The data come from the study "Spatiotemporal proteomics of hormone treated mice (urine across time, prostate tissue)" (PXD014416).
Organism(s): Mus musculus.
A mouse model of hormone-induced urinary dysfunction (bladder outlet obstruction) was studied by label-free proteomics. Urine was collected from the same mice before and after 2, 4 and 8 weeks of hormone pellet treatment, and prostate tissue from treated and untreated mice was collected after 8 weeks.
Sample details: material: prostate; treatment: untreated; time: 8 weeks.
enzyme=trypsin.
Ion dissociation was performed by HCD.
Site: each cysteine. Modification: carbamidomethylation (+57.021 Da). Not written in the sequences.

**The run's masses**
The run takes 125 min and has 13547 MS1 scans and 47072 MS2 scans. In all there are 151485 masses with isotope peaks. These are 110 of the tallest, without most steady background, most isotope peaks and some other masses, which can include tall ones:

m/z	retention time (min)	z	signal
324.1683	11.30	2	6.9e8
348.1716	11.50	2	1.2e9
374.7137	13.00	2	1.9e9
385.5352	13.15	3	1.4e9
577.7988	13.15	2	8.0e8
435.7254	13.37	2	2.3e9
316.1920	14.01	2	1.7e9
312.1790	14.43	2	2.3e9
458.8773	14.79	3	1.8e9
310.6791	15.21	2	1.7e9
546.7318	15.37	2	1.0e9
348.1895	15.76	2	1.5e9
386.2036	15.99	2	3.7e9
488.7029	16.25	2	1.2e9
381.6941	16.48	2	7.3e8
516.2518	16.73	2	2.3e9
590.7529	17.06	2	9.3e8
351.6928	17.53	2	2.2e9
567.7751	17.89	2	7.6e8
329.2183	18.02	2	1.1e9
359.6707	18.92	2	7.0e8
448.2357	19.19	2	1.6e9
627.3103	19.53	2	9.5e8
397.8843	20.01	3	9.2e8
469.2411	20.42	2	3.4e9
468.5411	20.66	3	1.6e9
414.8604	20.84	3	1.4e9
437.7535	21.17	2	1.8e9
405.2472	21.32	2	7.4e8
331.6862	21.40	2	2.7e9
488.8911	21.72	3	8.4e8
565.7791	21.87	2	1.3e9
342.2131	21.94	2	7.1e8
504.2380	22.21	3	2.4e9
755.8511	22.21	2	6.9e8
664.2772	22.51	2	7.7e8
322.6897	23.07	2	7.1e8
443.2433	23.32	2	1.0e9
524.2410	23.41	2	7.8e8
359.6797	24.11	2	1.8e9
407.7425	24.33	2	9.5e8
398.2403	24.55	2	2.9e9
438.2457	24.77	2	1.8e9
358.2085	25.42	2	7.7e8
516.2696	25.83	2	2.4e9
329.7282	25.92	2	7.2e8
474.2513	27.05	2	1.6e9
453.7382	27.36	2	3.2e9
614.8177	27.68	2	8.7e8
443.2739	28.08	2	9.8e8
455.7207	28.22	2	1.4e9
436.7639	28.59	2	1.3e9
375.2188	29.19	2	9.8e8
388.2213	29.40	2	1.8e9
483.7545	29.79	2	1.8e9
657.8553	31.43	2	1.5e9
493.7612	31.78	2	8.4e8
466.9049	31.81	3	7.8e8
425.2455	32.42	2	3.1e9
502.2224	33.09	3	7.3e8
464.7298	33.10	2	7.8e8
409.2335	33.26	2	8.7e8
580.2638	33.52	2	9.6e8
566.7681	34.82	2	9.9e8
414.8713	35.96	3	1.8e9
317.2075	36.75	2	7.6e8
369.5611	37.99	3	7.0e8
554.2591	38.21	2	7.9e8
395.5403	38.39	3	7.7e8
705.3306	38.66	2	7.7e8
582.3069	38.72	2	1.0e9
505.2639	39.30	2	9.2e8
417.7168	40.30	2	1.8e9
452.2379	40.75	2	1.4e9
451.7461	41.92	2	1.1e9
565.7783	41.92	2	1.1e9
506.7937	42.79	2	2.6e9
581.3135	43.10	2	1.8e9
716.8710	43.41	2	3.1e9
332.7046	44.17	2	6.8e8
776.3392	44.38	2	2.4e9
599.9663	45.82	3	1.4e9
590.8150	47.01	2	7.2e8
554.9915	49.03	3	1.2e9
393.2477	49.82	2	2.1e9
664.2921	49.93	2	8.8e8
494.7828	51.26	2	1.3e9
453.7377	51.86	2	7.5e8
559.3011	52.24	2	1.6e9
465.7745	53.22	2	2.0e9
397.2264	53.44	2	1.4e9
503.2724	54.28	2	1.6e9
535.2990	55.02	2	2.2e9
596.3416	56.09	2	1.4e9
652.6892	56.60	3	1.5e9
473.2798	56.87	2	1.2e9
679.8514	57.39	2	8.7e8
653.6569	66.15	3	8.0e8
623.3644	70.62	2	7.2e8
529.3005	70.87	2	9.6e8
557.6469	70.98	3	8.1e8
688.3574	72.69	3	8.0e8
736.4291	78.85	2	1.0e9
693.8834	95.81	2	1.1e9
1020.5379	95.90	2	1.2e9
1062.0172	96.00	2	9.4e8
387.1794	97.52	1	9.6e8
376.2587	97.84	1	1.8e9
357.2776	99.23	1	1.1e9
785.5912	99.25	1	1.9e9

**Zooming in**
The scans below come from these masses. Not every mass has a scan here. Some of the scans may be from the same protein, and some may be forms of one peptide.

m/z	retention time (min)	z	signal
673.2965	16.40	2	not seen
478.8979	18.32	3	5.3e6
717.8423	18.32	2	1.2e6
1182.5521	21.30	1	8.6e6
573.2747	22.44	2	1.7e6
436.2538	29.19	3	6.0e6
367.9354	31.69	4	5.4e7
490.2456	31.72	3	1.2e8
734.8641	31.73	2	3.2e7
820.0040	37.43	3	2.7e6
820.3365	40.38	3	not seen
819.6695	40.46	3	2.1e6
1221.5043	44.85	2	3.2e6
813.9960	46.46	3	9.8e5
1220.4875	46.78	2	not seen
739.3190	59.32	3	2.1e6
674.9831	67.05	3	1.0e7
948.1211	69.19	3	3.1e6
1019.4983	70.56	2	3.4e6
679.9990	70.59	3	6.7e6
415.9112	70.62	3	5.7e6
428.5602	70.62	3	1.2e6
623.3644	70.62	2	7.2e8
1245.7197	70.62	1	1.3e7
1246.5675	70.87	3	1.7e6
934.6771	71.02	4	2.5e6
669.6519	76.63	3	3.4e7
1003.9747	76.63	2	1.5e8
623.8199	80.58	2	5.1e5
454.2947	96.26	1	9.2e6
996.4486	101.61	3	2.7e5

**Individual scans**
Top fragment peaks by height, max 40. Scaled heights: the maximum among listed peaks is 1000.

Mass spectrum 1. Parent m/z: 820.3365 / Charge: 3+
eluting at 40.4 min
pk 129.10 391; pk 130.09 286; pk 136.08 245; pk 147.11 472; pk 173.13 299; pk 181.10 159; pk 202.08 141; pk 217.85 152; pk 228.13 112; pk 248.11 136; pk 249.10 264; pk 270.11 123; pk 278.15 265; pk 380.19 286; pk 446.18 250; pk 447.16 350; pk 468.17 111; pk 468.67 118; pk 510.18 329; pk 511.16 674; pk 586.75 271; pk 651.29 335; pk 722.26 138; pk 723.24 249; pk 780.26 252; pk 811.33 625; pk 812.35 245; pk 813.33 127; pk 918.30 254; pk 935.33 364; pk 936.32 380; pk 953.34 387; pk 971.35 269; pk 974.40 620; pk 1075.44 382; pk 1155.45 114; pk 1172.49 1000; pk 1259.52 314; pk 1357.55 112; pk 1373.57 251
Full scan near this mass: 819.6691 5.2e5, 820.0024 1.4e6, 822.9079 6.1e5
Shortlist: {"QHM(+15.99)DPDGSSINSPTYCNQMMK isolated at M+2": "95%"}
Ions assigned: 129.10 y1-H2O | 130.09 y1-NH3 | 136.08 Imm-Y | 147.11 y1 | 202.08 NS internal | 228.13 IN internal | 248.11 b2-H2O | 249.10 b2-NH3 | 270.11 PDG internal | 278.15 y2 | 510.18 b4-H2O | 511.16 b4-NH3 | 586.75 y9^2 | 651.29 y5 | 722.26 b6-H2O | 723.24 b6-NH3 | 780.26 b7-NH3 | 811.33 y6 | 953.34 b9-H2O | 971.35 b9 | 974.40 y7 | 1075.44 y8 | 1172.49 y9 | 1259.52 y10 | 1373.57 y11

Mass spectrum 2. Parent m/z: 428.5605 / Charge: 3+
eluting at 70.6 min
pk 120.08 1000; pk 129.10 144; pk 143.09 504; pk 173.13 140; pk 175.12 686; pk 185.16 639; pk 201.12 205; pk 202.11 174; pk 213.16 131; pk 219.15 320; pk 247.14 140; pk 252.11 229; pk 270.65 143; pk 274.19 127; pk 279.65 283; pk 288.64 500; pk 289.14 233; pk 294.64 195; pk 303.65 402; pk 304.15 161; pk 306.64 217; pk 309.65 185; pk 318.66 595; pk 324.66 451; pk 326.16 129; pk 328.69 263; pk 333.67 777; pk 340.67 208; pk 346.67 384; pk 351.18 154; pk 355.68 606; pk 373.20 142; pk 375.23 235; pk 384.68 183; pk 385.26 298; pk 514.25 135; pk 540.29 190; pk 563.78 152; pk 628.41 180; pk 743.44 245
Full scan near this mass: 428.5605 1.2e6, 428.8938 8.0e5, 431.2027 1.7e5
Shortlist: {"IVFVDPSLTVR with a calcium ion in place of two protons (+37.947 Da); the site is not settled": "35%"}
Ions assigned: 120.08 Imm-F | 175.12 y1 | 185.16 a2 | 213.16 b2 | 274.19 y2 | 375.23 y3

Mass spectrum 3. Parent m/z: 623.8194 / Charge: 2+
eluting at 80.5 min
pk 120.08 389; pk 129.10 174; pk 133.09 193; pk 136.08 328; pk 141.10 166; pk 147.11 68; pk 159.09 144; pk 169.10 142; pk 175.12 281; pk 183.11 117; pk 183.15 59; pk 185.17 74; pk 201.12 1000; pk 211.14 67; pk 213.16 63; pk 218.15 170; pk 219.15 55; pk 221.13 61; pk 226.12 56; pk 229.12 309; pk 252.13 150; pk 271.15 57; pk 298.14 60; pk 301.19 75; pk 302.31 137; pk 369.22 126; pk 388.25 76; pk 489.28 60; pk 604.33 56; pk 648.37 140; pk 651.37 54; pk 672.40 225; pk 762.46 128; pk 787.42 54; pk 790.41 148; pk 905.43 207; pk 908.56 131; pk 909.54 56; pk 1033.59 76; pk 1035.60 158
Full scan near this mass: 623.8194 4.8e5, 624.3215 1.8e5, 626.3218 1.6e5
Shortlist: {"DLIDWTDGIAK": "99%"}
Ions assigned: 129.10 y1-H2O | 147.11 y1 | 159.09 Imm-W | 201.12 a2 | 218.15 y2 | 229.12 b2 | 388.25 y4 | 604.33 y6 | 790.41 y7 | 905.43 y8

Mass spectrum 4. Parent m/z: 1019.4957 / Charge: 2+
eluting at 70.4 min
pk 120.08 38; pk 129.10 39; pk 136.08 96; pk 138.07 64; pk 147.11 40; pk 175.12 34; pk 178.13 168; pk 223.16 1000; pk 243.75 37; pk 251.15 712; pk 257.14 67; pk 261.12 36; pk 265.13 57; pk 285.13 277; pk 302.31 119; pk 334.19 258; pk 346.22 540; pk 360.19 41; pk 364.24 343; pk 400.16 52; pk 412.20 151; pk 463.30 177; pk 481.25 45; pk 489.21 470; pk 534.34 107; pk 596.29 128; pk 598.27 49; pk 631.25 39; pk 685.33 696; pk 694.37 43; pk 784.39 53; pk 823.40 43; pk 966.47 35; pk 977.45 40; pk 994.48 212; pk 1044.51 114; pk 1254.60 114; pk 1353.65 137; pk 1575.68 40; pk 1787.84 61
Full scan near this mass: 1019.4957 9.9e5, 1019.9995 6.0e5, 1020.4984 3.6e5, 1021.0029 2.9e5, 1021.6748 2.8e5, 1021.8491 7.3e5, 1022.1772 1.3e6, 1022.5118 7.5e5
Shortlist: {"HIIVACEGNPYVPVHFDA": "99%"}
Ions assigned: 120.08 Imm-F | 136.08 Imm-Y | 223.16 a2 | 251.15 b2 | 257.14 HF-CO internal | 261.12 PY internal | 285.13 HF internal | 334.19 PVH internal | 346.22 b3-H2O | 360.19 PYV internal | 364.24 b3 | 400.16 HFD internal | 463.30 b4 | 481.25 PVHF internal | 489.21 y4 | 534.34 b5 | 685.33 y6 | 694.37 b6 | 784.39 y7 | 823.40 b7 | 966.47 b17-NH3^2 | 977.45 b9-NH3 | 994.48 b9 | 1044.51 y9 | 1254.60 b11 | 1353.65 b12 | 1575.68 y14 | 1787.84 y16

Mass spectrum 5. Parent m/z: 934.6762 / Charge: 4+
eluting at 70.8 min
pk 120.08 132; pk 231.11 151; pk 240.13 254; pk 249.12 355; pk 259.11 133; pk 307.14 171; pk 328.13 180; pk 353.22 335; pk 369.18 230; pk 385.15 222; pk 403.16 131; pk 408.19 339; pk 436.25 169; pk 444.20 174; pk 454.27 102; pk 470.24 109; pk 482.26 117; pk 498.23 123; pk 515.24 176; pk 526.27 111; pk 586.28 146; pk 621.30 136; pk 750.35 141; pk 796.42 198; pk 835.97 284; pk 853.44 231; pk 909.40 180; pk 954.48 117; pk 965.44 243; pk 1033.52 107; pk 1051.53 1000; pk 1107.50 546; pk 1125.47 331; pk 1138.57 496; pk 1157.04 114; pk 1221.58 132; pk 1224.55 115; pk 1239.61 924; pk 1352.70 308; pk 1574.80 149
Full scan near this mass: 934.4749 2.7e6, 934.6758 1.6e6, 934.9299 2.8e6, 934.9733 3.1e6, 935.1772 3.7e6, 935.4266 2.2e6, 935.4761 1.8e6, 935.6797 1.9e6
Shortlist: {"DMTNGSCKPVNTFVHEPLADVQAVCSQENVTCK": "90%"}
Ions assigned: 120.08 Imm-F | 307.14 y2 | 408.19 y3 | 621.30 y5 | 750.35 y6 | 909.40 b16^2 | 965.44 y8 | 1107.50 b20^2 | 1125.47 y9 | 1157.04 b21^2 | 1224.55 y10

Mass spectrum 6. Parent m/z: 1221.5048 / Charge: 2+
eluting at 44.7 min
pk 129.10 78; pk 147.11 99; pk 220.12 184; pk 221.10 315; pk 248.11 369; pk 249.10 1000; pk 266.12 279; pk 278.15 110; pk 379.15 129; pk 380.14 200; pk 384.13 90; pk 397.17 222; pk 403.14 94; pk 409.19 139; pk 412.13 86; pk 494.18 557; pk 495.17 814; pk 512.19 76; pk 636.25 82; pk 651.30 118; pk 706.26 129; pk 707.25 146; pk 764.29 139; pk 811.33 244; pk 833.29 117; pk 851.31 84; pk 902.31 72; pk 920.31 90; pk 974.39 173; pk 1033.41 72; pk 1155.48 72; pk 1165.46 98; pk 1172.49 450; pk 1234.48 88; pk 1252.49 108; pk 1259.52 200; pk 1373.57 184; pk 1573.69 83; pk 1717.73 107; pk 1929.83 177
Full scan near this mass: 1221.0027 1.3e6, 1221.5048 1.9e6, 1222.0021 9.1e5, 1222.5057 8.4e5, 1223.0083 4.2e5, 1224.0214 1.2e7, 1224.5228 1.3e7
Shortlist: {"QHMDPDGSSINSPTYCNQMMK isolated at M+1": "99%"}
Ions assigned: 129.10 y1-H2O | 147.11 y1 | 248.11 b2-H2O | 249.10 b2-NH3 | 266.12 b2 | 278.15 y2 | 379.15 b3-H2O | 380.14 b3-NH3 | 384.13 HMD internal | 397.17 b3 | 403.14 CNQ internal | 409.19 y3 | 494.18 b4-H2O | 495.17 b4-NH3 | 512.19 b4 | 636.25 PTYCN internal | 651.30 y5 | 706.26 b6-H2O | 707.25 b6-NH3 | 811.33 y6 | 974.39 y7 | 1165.46 b11-NH3 | 1172.49 y9 | 1252.49 b12-NH3 | 1259.52 y10 | 1373.57 y11 | 1573.69 y13 | 1717.73 y15 | 1929.83 y17

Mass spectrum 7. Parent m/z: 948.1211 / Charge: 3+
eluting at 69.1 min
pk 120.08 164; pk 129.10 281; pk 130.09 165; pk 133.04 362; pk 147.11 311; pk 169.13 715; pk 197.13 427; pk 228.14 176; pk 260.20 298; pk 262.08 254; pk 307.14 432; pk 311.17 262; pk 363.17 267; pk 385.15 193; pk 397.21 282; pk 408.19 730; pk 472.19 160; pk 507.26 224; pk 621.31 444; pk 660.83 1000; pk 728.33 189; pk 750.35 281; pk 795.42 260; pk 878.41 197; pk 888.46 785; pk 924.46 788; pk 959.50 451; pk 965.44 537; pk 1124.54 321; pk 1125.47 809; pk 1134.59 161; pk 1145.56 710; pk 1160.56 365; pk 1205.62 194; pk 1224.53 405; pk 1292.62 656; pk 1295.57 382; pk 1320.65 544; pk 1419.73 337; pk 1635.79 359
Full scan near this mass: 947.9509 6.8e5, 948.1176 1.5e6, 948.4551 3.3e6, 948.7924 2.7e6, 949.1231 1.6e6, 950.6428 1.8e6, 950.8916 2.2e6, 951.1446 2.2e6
Compared with scan 5, this peptide measures about 893.33 Da lighter. The peaks in common include that scan's y2, y3, y5, y6, y8, y9 and y10. Moved by the same mass, divided by the ion's charge: scan 5's b20^2 to 660.83 (b12^2 here).
Shortlist: {"PVNTFVHEPLADVQAVCSQENVTCK": "99%"}
Ions assigned: 120.08 Imm-F | 129.10 y1-H2O | 130.09 y1-NH3 | 133.04 Imm-C(cam) | 147.11 y1 | 169.13 a2 | 197.13 b2 | 228.14 VQ internal | 262.08 TC internal | 307.14 y2 | 311.17 b3 | 363.17 NTF internal | 397.21 PLAD internal | 408.19 y3 | 507.26 y4 | 621.31 y5 | 660.83 b12^2 | 750.35 y6 | 795.42 b7 | 878.41 y7 | 924.46 b8 | 965.44 y8 | 1125.47 y9 | 1134.59 b10 | 1205.62 b11 | 1224.53 y10 | 1295.57 y11 | 1320.65 b12 | 1419.73 b13

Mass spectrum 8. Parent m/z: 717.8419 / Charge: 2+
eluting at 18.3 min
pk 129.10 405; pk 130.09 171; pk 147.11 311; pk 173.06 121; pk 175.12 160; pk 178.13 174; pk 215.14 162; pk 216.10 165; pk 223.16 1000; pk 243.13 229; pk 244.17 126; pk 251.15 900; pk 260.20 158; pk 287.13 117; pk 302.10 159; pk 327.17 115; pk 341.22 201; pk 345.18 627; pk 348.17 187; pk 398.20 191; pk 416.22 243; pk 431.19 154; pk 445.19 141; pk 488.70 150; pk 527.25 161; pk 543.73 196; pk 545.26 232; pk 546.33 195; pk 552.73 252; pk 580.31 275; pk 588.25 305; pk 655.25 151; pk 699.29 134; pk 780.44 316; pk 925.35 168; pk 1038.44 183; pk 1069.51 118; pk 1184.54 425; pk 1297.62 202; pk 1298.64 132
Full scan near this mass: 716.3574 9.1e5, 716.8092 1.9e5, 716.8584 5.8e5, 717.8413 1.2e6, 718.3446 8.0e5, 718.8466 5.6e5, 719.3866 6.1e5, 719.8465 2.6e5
Shortlist: {"HLDECPHSQALK": "99%"}
Ions assigned: 129.10 y1-H2O | 130.09 y1-NH3 | 147.11 y1 | 216.10 SQ internal | 223.16 a2 | 251.15 b2 | 260.20 y2 | 287.13 SQA internal | 348.17 b3-H2O | 445.19 b7^2 | 488.70 b8^2 | 543.73 b9-H2O^2 | 546.33 y5 | 552.73 b9^2 | 588.25 b10^2 | 655.25 b5 | 780.44 y7 | 1069.51 y9 | 1184.54 y10 | 1297.62 y11

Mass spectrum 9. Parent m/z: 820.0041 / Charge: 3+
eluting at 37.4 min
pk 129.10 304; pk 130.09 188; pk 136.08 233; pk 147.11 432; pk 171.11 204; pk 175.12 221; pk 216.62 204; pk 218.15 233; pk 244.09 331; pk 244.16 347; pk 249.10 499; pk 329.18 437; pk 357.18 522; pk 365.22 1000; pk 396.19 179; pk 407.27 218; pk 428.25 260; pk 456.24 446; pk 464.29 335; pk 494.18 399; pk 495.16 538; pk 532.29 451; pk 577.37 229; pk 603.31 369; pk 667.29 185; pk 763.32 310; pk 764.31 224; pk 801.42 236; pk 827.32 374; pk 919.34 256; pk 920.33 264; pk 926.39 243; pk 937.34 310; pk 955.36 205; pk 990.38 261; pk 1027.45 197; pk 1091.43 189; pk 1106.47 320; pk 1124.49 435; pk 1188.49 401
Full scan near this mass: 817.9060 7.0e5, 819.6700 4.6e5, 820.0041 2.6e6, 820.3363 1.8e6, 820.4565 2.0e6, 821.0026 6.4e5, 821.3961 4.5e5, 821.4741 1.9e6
Shortlist: {"QHMDPDGSSINSPTYCNQM(+15.99)MK isolated at M+1": "55%", "QHMDPDGSSINSPTYCNQMM(+15.99)K isolated at M+1": "30%"}
Ions assigned for the first candidate: 129.10 y1-H2O | 130.09 y1-NH3 | 136.08 Imm-Y | 147.11 y1 | 249.10 b2-NH3 | 494.18 b4-H2O | 495.16 b4-NH3 | 667.29 y5 | 827.32 y6 | 926.39 y7-CH4SO | 937.34 b9-H2O | 955.36 b9 | 990.38 y7 | 1091.43 y8 | 1124.49 y9-CH4SO | 1188.49 y9

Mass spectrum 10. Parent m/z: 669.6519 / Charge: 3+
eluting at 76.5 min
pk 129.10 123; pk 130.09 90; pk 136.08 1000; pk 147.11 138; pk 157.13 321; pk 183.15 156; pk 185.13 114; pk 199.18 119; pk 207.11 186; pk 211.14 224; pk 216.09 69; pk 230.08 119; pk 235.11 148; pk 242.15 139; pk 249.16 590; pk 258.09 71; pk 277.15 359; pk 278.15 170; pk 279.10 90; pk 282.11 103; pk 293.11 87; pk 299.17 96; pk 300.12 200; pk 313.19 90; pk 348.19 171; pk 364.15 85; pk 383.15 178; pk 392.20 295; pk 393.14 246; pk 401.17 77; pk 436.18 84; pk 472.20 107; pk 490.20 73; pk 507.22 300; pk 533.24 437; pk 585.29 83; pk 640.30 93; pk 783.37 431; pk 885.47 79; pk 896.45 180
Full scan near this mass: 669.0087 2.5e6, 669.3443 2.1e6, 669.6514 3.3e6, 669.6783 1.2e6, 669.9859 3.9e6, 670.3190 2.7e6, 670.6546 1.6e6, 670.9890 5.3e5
Shortlist: {"LYAYEPSDTALLYDNMK": "99%"}
Ions assigned: 129.10 y1-H2O | 130.09 y1-NH3 | 136.08 Imm-Y | 147.11 y1 | 157.13 AL-CO internal | 185.13 AL internal | 207.11 YA-CO internal | 230.08 DN internal | 235.11 YA internal | 249.16 a2 | 277.15 b2 | 278.15 y2 | 279.10 YD internal | 282.11 PSD-H2O internal | 293.11 YE internal | 300.12 PSD internal | 348.19 b3 | 364.15 AYE internal | 392.20 y3 | 393.14 YDN internal | 401.17 PSDT internal | 472.20 PSDTA internal | 490.20 y4-NH3 | 507.22 y4 | 585.29 PSDTAL internal | 640.30 b5 | 783.37 y6 | 896.45 y7

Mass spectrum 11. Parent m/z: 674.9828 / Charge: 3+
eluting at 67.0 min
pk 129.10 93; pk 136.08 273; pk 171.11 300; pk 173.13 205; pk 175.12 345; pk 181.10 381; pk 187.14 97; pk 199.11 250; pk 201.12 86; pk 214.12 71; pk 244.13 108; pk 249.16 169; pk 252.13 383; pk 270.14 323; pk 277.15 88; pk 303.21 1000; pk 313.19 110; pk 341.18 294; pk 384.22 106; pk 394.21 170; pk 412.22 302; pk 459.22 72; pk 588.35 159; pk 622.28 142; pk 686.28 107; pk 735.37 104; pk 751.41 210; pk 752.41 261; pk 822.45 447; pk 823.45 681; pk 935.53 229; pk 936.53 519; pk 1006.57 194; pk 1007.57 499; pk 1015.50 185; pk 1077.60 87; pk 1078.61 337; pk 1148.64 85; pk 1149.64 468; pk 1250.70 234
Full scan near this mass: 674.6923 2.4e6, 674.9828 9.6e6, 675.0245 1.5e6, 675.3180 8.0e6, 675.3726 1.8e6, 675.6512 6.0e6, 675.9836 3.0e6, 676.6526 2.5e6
Shortlist: {"LYAYEPSDTALLYDNM(+15.99)K": "60%"}
Ions assigned: 129.10 y1-H2O | 136.08 Imm-Y | 249.16 a2 | 277.15 b2 | 459.22 y4-CH4SO | 622.28 b5-H2O | 686.28 y5 | 735.37 y6-CH4SO

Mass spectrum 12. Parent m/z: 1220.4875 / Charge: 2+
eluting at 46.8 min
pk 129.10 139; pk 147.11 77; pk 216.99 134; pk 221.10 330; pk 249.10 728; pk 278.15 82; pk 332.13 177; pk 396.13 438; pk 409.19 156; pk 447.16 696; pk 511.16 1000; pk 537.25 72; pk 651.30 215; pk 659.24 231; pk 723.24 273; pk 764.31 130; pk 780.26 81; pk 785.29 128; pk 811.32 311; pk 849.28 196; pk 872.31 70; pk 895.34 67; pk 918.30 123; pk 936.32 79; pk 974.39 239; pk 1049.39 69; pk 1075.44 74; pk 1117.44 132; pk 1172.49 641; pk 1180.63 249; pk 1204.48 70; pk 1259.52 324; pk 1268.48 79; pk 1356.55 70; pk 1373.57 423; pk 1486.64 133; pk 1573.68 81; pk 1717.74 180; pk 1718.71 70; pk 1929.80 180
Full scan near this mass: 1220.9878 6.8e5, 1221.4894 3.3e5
Shortlist: {"(-17.03)-QHM(+15.99)DPDGSSINSPTYCNQMMK": "99%"}
Ions assigned: 129.10 y1-H2O | 147.11 y1 | 221.10 a2 | 249.10 b2 | 278.15 y2 | 332.13 b3-CH4SO | 396.13 b3 | 409.19 y3 | 447.16 b4-CH4SO | 511.16 b4 | 537.25 y4 | 651.30 y5 | 659.24 b6-CH4SO | 723.24 b6 | 764.31 PTYCNQ internal | 780.26 b7 | 811.32 y6 | 849.28 b8-H2O | 895.34 b16^2 | 936.32 b9-H2O | 974.39 y7 | 1049.39 b10-H2O | 1075.44 y8 | 1172.49 y9 | 1204.48 b12-CH4SO | 1259.52 y10 | 1268.48 b12 | 1356.55 y11-NH3 | 1373.57 y11 | 1486.64 y12 | 1573.68 y13 | 1717.74 y15 | 1929.80 y17

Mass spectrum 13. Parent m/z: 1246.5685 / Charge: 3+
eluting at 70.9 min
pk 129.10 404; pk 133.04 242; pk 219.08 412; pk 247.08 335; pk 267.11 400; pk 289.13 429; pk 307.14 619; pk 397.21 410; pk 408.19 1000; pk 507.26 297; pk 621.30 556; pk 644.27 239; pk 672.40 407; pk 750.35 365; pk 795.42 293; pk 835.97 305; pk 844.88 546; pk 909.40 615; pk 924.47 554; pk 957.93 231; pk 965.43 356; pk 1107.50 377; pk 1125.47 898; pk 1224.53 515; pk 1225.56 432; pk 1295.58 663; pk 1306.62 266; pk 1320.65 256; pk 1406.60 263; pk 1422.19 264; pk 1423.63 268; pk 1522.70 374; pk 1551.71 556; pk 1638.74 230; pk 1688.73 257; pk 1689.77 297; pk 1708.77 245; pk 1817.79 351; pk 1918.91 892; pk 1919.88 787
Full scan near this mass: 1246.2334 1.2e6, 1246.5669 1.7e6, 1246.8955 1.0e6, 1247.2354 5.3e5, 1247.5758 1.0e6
Shortlist: {"DMTNGSCKPVNTFVHEPLADVQAVCSQENVTCK isolated at M+2": "99%"}
Ions assigned: 129.10 y1-H2O | 133.04 Imm-C(cam) | 219.08 a2 | 247.08 b2 | 267.11 HE internal | 289.13 y2-H2O | 307.14 y2 | 397.21 PLAD internal | 408.19 y3 | 507.26 y4 | 621.30 y5 | 644.27 b12-H2O^2 | 750.35 y6 | 844.88 b15^2 | 909.40 b16^2 | 957.93 b17^2 | 965.43 y8 | 1107.50 b20^2 | 1125.47 y9 | 1224.53 y10 | 1295.58 y11 | 1406.60 y12-NH3 | 1423.63 y12 | 1522.70 y13 | 1551.71 b14 | 1688.73 b15 | 1708.77 y15 | 1817.79 b16 | 1918.91 y17

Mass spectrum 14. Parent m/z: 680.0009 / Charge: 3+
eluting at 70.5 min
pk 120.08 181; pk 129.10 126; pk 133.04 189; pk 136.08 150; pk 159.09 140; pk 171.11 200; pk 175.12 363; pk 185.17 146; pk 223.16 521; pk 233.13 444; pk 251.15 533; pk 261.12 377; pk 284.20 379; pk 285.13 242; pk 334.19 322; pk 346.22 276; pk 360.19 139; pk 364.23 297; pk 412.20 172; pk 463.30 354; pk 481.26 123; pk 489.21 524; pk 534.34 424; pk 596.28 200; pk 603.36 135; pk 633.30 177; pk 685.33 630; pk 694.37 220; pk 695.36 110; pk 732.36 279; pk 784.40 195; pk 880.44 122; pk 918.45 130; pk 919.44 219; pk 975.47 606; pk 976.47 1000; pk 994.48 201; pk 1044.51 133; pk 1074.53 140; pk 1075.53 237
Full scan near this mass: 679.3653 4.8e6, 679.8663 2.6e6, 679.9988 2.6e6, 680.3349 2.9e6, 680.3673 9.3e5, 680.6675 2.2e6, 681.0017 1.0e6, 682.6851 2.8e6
Same neutral mass as scan 4, in a different charge state and at about the same time. The peaks in common include scan 4's b4, b5, b6, b9, y4, y6, y7 and y9.
Shortlist: {"HIIVACEGNPYVPVHFDA": "99%"}
Ions assigned: 120.08 Imm-F | 133.04 Imm-C(cam) | 136.08 Imm-Y | 171.11 VA internal | 223.16 a2 | 233.13 PY-CO internal | 251.15 b2 | 261.12 PY internal | 284.20 IVA internal | 285.13 HF internal | 334.19 PVH internal | 346.22 b3-H2O | 360.19 PYV internal | 364.23 b3 | 463.30 b4 | 481.26 PVHF internal | 489.21 y4 | 534.34 b5 | 596.28 PVHFD internal | 685.33 y6 | 694.37 b6 | 784.40 y7 | 880.44 b8 | 976.47 b9-H2O | 994.48 b9 | 1044.51 y9

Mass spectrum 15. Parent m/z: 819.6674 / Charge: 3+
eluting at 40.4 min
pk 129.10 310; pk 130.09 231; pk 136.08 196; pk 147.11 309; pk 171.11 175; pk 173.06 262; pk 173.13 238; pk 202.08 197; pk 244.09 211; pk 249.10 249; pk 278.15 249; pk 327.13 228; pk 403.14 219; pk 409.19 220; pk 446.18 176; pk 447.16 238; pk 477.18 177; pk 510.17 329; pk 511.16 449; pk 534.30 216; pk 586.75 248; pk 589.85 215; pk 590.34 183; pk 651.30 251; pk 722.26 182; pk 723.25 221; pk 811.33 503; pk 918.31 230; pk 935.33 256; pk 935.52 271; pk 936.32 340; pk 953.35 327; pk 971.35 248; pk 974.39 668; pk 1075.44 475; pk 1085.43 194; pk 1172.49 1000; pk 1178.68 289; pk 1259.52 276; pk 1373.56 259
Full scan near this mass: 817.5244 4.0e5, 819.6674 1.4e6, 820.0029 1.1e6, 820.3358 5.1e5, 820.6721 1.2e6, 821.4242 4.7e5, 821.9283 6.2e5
Against scan 12, this peptide measures about 17.02 Da heavier. The peaks in common include scan 12's y3, y5, y6, y7, y8, y9, y10 and y11.
Shortlist: {"QHM(+15.99)DPDGSSINSPTYCNQMMK": "99%"}
Ions assigned: 129.10 y1-H2O | 130.09 y1-NH3 | 136.08 Imm-Y | 147.11 y1 | 173.06 DG internal | 202.08 NS internal | 249.10 b2-NH3 | 278.15 y2 | 403.14 CNQ internal | 409.19 y3 | 477.18 b9-H2O^2 | 510.17 b4-H2O | 511.16 b4-NH3 | 586.75 y9^2 | 651.30 y5 | 722.26 b6-H2O | 723.25 b6-NH3 | 811.33 y6 | 953.35 b9-H2O | 971.35 b9 | 974.39 y7 | 1075.44 y8 | 1172.49 y9 | 1259.52 y10 | 1373.56 y11

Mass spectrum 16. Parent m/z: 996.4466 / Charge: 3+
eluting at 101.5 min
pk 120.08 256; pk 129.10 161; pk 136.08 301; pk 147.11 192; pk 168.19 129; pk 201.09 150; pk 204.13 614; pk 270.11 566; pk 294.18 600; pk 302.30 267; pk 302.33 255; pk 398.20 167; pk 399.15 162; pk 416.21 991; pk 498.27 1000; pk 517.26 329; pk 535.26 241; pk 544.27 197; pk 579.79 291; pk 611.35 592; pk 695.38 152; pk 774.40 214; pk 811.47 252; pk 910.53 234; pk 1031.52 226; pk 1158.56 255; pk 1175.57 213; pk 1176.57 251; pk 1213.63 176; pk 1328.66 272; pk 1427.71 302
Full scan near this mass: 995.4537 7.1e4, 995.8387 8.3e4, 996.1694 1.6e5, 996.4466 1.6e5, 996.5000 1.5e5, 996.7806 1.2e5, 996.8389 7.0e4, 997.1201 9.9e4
Shortlist: not identified

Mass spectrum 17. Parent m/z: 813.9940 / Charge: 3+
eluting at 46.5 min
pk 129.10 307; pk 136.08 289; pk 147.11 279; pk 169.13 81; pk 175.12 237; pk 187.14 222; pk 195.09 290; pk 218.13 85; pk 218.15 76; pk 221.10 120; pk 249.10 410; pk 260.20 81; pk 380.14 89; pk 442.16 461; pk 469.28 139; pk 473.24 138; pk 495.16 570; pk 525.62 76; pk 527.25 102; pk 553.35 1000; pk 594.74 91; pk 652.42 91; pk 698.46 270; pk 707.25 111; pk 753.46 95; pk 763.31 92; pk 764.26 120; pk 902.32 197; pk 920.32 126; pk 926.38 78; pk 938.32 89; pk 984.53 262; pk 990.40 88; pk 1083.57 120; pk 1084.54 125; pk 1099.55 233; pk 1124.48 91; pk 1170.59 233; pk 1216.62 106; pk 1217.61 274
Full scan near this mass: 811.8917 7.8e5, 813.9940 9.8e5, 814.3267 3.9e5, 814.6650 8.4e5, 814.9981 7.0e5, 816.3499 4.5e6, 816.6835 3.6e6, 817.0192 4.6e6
Shortlist: {"(-17.03)-QHMDPDGSSINSPTYCNQM(+15.99)MK": "50%", "(-17.03)-QHMDPDGSSINSPTYCNQMM(+15.99)K": "40%"}
Ions assigned for the first candidate: 129.10 y1-H2O | 136.08 Imm-Y | 147.11 y1 | 221.10 a2 | 249.10 b2 | 380.14 b3 | 495.16 b4 | 594.74 y9^2 | 707.25 b6 | 764.26 b7 | 920.32 b9-H2O | 926.38 y7-CH4SO | 938.32 b9 | 1124.48 y9-CH4SO
Apparently also in the isolation window: TLNEADCATVPPAIR, 2+, precursor 814.41. Ions: 175.12 y1 | 553.35 y5 | 753.46 y7 | 984.53 y9 | 1099.55 y10 | 1170.59 y11

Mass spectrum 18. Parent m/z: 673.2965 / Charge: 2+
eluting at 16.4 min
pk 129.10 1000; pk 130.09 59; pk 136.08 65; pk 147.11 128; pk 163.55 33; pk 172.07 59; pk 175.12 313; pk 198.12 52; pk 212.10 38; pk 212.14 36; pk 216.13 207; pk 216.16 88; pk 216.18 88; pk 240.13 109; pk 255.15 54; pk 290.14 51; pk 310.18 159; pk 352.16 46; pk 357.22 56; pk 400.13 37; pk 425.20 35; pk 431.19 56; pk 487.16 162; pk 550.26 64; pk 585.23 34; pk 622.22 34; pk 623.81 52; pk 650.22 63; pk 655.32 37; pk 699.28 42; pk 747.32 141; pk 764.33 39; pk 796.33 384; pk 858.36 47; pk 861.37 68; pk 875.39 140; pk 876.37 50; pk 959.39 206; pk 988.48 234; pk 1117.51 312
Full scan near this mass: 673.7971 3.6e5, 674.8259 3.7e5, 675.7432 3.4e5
Shortlist: {"GNSKYPNCDYK": "99%"}
Ions assigned: 129.10 y1-H2O | 130.09 y1-NH3 | 136.08 Imm-Y | 147.11 y1 | 172.07 b2 | 310.18 y2 | 425.20 y3 | 487.16 PNCD internal | 550.26 b5 | 585.23 y4 | 650.22 PNCDY internal | 699.28 y5 | 796.33 y6 | 959.39 y7

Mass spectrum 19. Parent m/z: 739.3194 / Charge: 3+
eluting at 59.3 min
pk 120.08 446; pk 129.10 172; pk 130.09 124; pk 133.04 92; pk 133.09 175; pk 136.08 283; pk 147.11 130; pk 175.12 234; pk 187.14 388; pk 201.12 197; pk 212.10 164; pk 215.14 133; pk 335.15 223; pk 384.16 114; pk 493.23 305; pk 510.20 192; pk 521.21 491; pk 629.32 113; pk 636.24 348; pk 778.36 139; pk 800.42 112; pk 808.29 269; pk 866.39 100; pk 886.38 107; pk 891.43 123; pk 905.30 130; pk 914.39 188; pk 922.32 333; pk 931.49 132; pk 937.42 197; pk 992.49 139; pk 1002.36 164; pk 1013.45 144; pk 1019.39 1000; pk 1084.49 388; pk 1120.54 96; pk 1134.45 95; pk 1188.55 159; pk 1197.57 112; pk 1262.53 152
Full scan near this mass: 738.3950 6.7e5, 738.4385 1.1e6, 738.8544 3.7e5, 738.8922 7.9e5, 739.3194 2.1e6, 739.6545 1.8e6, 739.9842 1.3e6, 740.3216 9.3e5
Shortlist: {"FPSLHGDCVALPNGDDGECR": "99%"}
Ions assigned: 120.08 Imm-F | 133.04 Imm-C(cam) | 175.12 y1 | 201.12 SL internal | 212.10 PN internal | 335.15 y2 | 510.20 y9^2 | 521.21 y4 | 636.24 y5 | 808.29 y7 | 886.38 a8 | 905.30 y8-NH3 | 914.39 b8 | 922.32 y8 | 1002.36 y9-NH3 | 1013.45 b9 | 1019.39 y9 | 1084.49 b10 | 1197.57 b11

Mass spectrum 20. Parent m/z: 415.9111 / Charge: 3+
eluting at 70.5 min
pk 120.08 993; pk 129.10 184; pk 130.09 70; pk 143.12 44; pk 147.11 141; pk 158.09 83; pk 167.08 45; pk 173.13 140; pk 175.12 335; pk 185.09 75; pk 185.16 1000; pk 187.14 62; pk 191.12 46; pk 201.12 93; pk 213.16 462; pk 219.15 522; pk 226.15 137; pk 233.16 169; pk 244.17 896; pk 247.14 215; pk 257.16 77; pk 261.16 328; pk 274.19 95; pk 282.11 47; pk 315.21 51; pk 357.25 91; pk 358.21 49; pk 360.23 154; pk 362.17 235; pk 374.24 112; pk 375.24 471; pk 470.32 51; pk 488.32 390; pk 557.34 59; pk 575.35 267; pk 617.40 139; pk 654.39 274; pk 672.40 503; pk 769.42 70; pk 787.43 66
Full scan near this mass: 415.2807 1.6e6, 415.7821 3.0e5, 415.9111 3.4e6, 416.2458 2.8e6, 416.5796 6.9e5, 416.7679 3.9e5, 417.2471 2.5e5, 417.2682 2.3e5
Shortlist: {"IVFVDPSLTVR": "99%"}
Ions assigned: 120.08 Imm-F | 158.09 y1-NH3 | 167.08 PS-H2O internal | 173.13 SL-CO internal | 175.12 y1 | 185.09 PS internal | 185.16 a2 | 201.12 SL internal | 213.16 b2 | 219.15 VF-CO internal | 247.14 VF internal | 257.16 y2-NH3 | 274.19 y2 | 358.21 y3-NH3 | 360.23 b3 | 362.17 FVD internal | 375.24 y3 | 488.32 y4 | 557.34 y5-H2O | 575.35 y5 | 654.39 y6-H2O | 672.40 y6 | 769.42 y7-H2O | 787.43 y7

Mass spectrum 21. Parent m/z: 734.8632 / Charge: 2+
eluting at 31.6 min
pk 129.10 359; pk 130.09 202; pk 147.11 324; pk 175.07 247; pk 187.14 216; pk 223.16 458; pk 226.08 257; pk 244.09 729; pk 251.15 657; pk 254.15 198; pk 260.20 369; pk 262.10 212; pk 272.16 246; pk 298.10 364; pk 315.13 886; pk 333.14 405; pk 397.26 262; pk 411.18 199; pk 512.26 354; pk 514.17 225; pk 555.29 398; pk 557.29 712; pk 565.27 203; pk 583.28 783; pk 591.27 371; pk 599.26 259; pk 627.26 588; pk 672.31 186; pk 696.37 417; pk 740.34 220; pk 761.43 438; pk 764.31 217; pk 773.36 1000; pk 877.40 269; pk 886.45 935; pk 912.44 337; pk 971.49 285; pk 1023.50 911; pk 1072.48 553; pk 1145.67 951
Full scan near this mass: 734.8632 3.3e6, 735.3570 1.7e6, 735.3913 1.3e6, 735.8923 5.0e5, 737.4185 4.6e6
Shortlist: {"SSSALHITDCHLK": "99%"}
Ions assigned: 129.10 y1-H2O | 130.09 y1-NH3 | 147.11 y1 | 175.07 b2 | 223.16 LH-CO internal | 244.09 b3-H2O | 251.15 LH internal | 254.15 SAL-H2O internal | 260.20 y2 | 262.10 b3 | 272.16 SAL internal | 298.10 CH internal | 315.13 b4-H2O | 333.14 b4 | 397.26 y3 | 411.18 CHL internal | 512.26 y8^2 | 514.17 TDCH internal | 555.29 a6 | 557.29 y4 | 565.27 b6-H2O | 583.28 b6 | 672.31 y5 | 696.37 b7 | 773.36 y6 | 886.45 y7 | 912.44 b9 | 1023.50 y8 | 1072.48 b10

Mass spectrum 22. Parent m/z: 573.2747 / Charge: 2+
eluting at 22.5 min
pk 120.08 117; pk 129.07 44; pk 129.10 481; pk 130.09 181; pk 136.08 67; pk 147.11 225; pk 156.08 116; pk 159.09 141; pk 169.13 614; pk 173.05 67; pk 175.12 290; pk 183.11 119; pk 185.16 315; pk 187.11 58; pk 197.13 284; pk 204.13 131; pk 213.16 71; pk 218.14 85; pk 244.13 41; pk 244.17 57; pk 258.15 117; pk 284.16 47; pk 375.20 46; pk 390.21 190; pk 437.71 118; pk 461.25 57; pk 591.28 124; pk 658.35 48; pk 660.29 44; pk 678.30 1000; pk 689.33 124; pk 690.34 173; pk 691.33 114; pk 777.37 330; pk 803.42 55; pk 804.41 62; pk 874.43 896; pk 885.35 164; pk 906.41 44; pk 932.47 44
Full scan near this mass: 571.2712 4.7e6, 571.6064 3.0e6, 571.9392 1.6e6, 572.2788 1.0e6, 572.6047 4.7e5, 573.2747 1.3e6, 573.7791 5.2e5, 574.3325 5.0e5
Shortlist: {"DGVPVSSEAER": "99%"}
Ions assigned: 169.13 VP-CO internal | 173.05 b2 | 175.12 y1 | 187.11 VS internal | 197.13 VP internal | 244.13 a3 | 284.16 PVS internal | 375.20 y3 | 437.71 y8^2 | 591.28 y5 | 660.29 y6-H2O | 678.30 y6 | 777.37 y7 | 874.43 y8

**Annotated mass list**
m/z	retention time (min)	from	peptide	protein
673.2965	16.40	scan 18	GNSKYPNCDYK	Rnase1
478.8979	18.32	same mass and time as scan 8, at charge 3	HLDECPHSQALK	Agr2
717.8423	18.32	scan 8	HLDECPHSQALK	Agr2
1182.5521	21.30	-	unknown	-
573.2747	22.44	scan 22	DGVPVSSEAER	Ergic3
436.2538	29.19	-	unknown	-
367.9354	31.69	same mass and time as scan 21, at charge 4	SSSALHITDCHLK	Rnase1
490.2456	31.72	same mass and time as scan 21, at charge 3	SSSALHITDCHLK	Rnase1
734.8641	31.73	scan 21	SSSALHITDCHLK	Rnase1
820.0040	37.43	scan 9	QHMDPDGSSINSPTYCNQM(+15.99)MK isolated at M+1 (site uncertain)	Rnase1
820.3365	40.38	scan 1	QHM(+15.99)DPDGSSINSPTYCNQMMK isolated at M+2	Rnase1
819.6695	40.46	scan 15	QHM(+15.99)DPDGSSINSPTYCNQMMK	Rnase1
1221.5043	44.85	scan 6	QHMDPDGSSINSPTYCNQMMK isolated at M+1	Rnase1
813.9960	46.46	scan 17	(-17.03)-QHMDPDGSSINSPTYCNQM(+15.99)MK (site uncertain)	Rnase1
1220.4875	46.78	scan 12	(-17.03)-QHM(+15.99)DPDGSSINSPTYCNQMMK	Rnase1
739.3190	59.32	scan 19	FPSLHGDCVALPNGDDGECR	Kng1
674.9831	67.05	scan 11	LYAYEPSDTALLYDNM(+15.99)K (uncertain)	Agr2, if the peptide is right
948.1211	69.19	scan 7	PVNTFVHEPLADVQAVCSQENVTCK	Rnase1
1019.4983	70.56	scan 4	HIIVACEGNPYVPVHFDA	Rnase1
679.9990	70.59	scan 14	HIIVACEGNPYVPVHFDA	Rnase1
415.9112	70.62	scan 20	IVFVDPSLTVR	Agr2
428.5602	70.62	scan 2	IVFVDPSLTVR and a calcium ion in place of two protons (+37.947 Da), position not fixed by the fragments (only a guess)	Agr2, if the peptide is right
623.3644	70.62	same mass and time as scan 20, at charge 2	IVFVDPSLTVR	Agr2
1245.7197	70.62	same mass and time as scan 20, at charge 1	IVFVDPSLTVR	Agr2
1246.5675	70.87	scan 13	DMTNGSCKPVNTFVHEPLADVQAVCSQENVTCK isolated at M+2	Rnase1
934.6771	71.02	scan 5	DMTNGSCKPVNTFVHEPLADVQAVCSQENVTCK	Rnase1
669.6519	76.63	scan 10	LYAYEPSDTALLYDNMK	Agr2
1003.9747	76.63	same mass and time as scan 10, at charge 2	LYAYEPSDTALLYDNMK	Agr2
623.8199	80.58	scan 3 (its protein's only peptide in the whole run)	DLIDWTDGIAK	Rabgef1 (rests on one peptide)
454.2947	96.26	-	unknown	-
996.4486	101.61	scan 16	unknown	-

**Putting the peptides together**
- Scans 1, 4, 5, 6, 7, 9, 12, 13, 14, 15, 17, 18 and 21: 6 peptides of Ribonuclease pancreatic (Rnase1, P00683). These scans cover residues 36-56, 59-91, 100-123 and 130-147 of its 149 residues.
- Scans 8, 10 and 20: 3 peptides of Anterior gradient protein 2 homolog (Agr2, O88312). These scans cover residues 77-88, 128-138 and 149-165 of its 175 residues. Scans 2 and 11 may belong here too.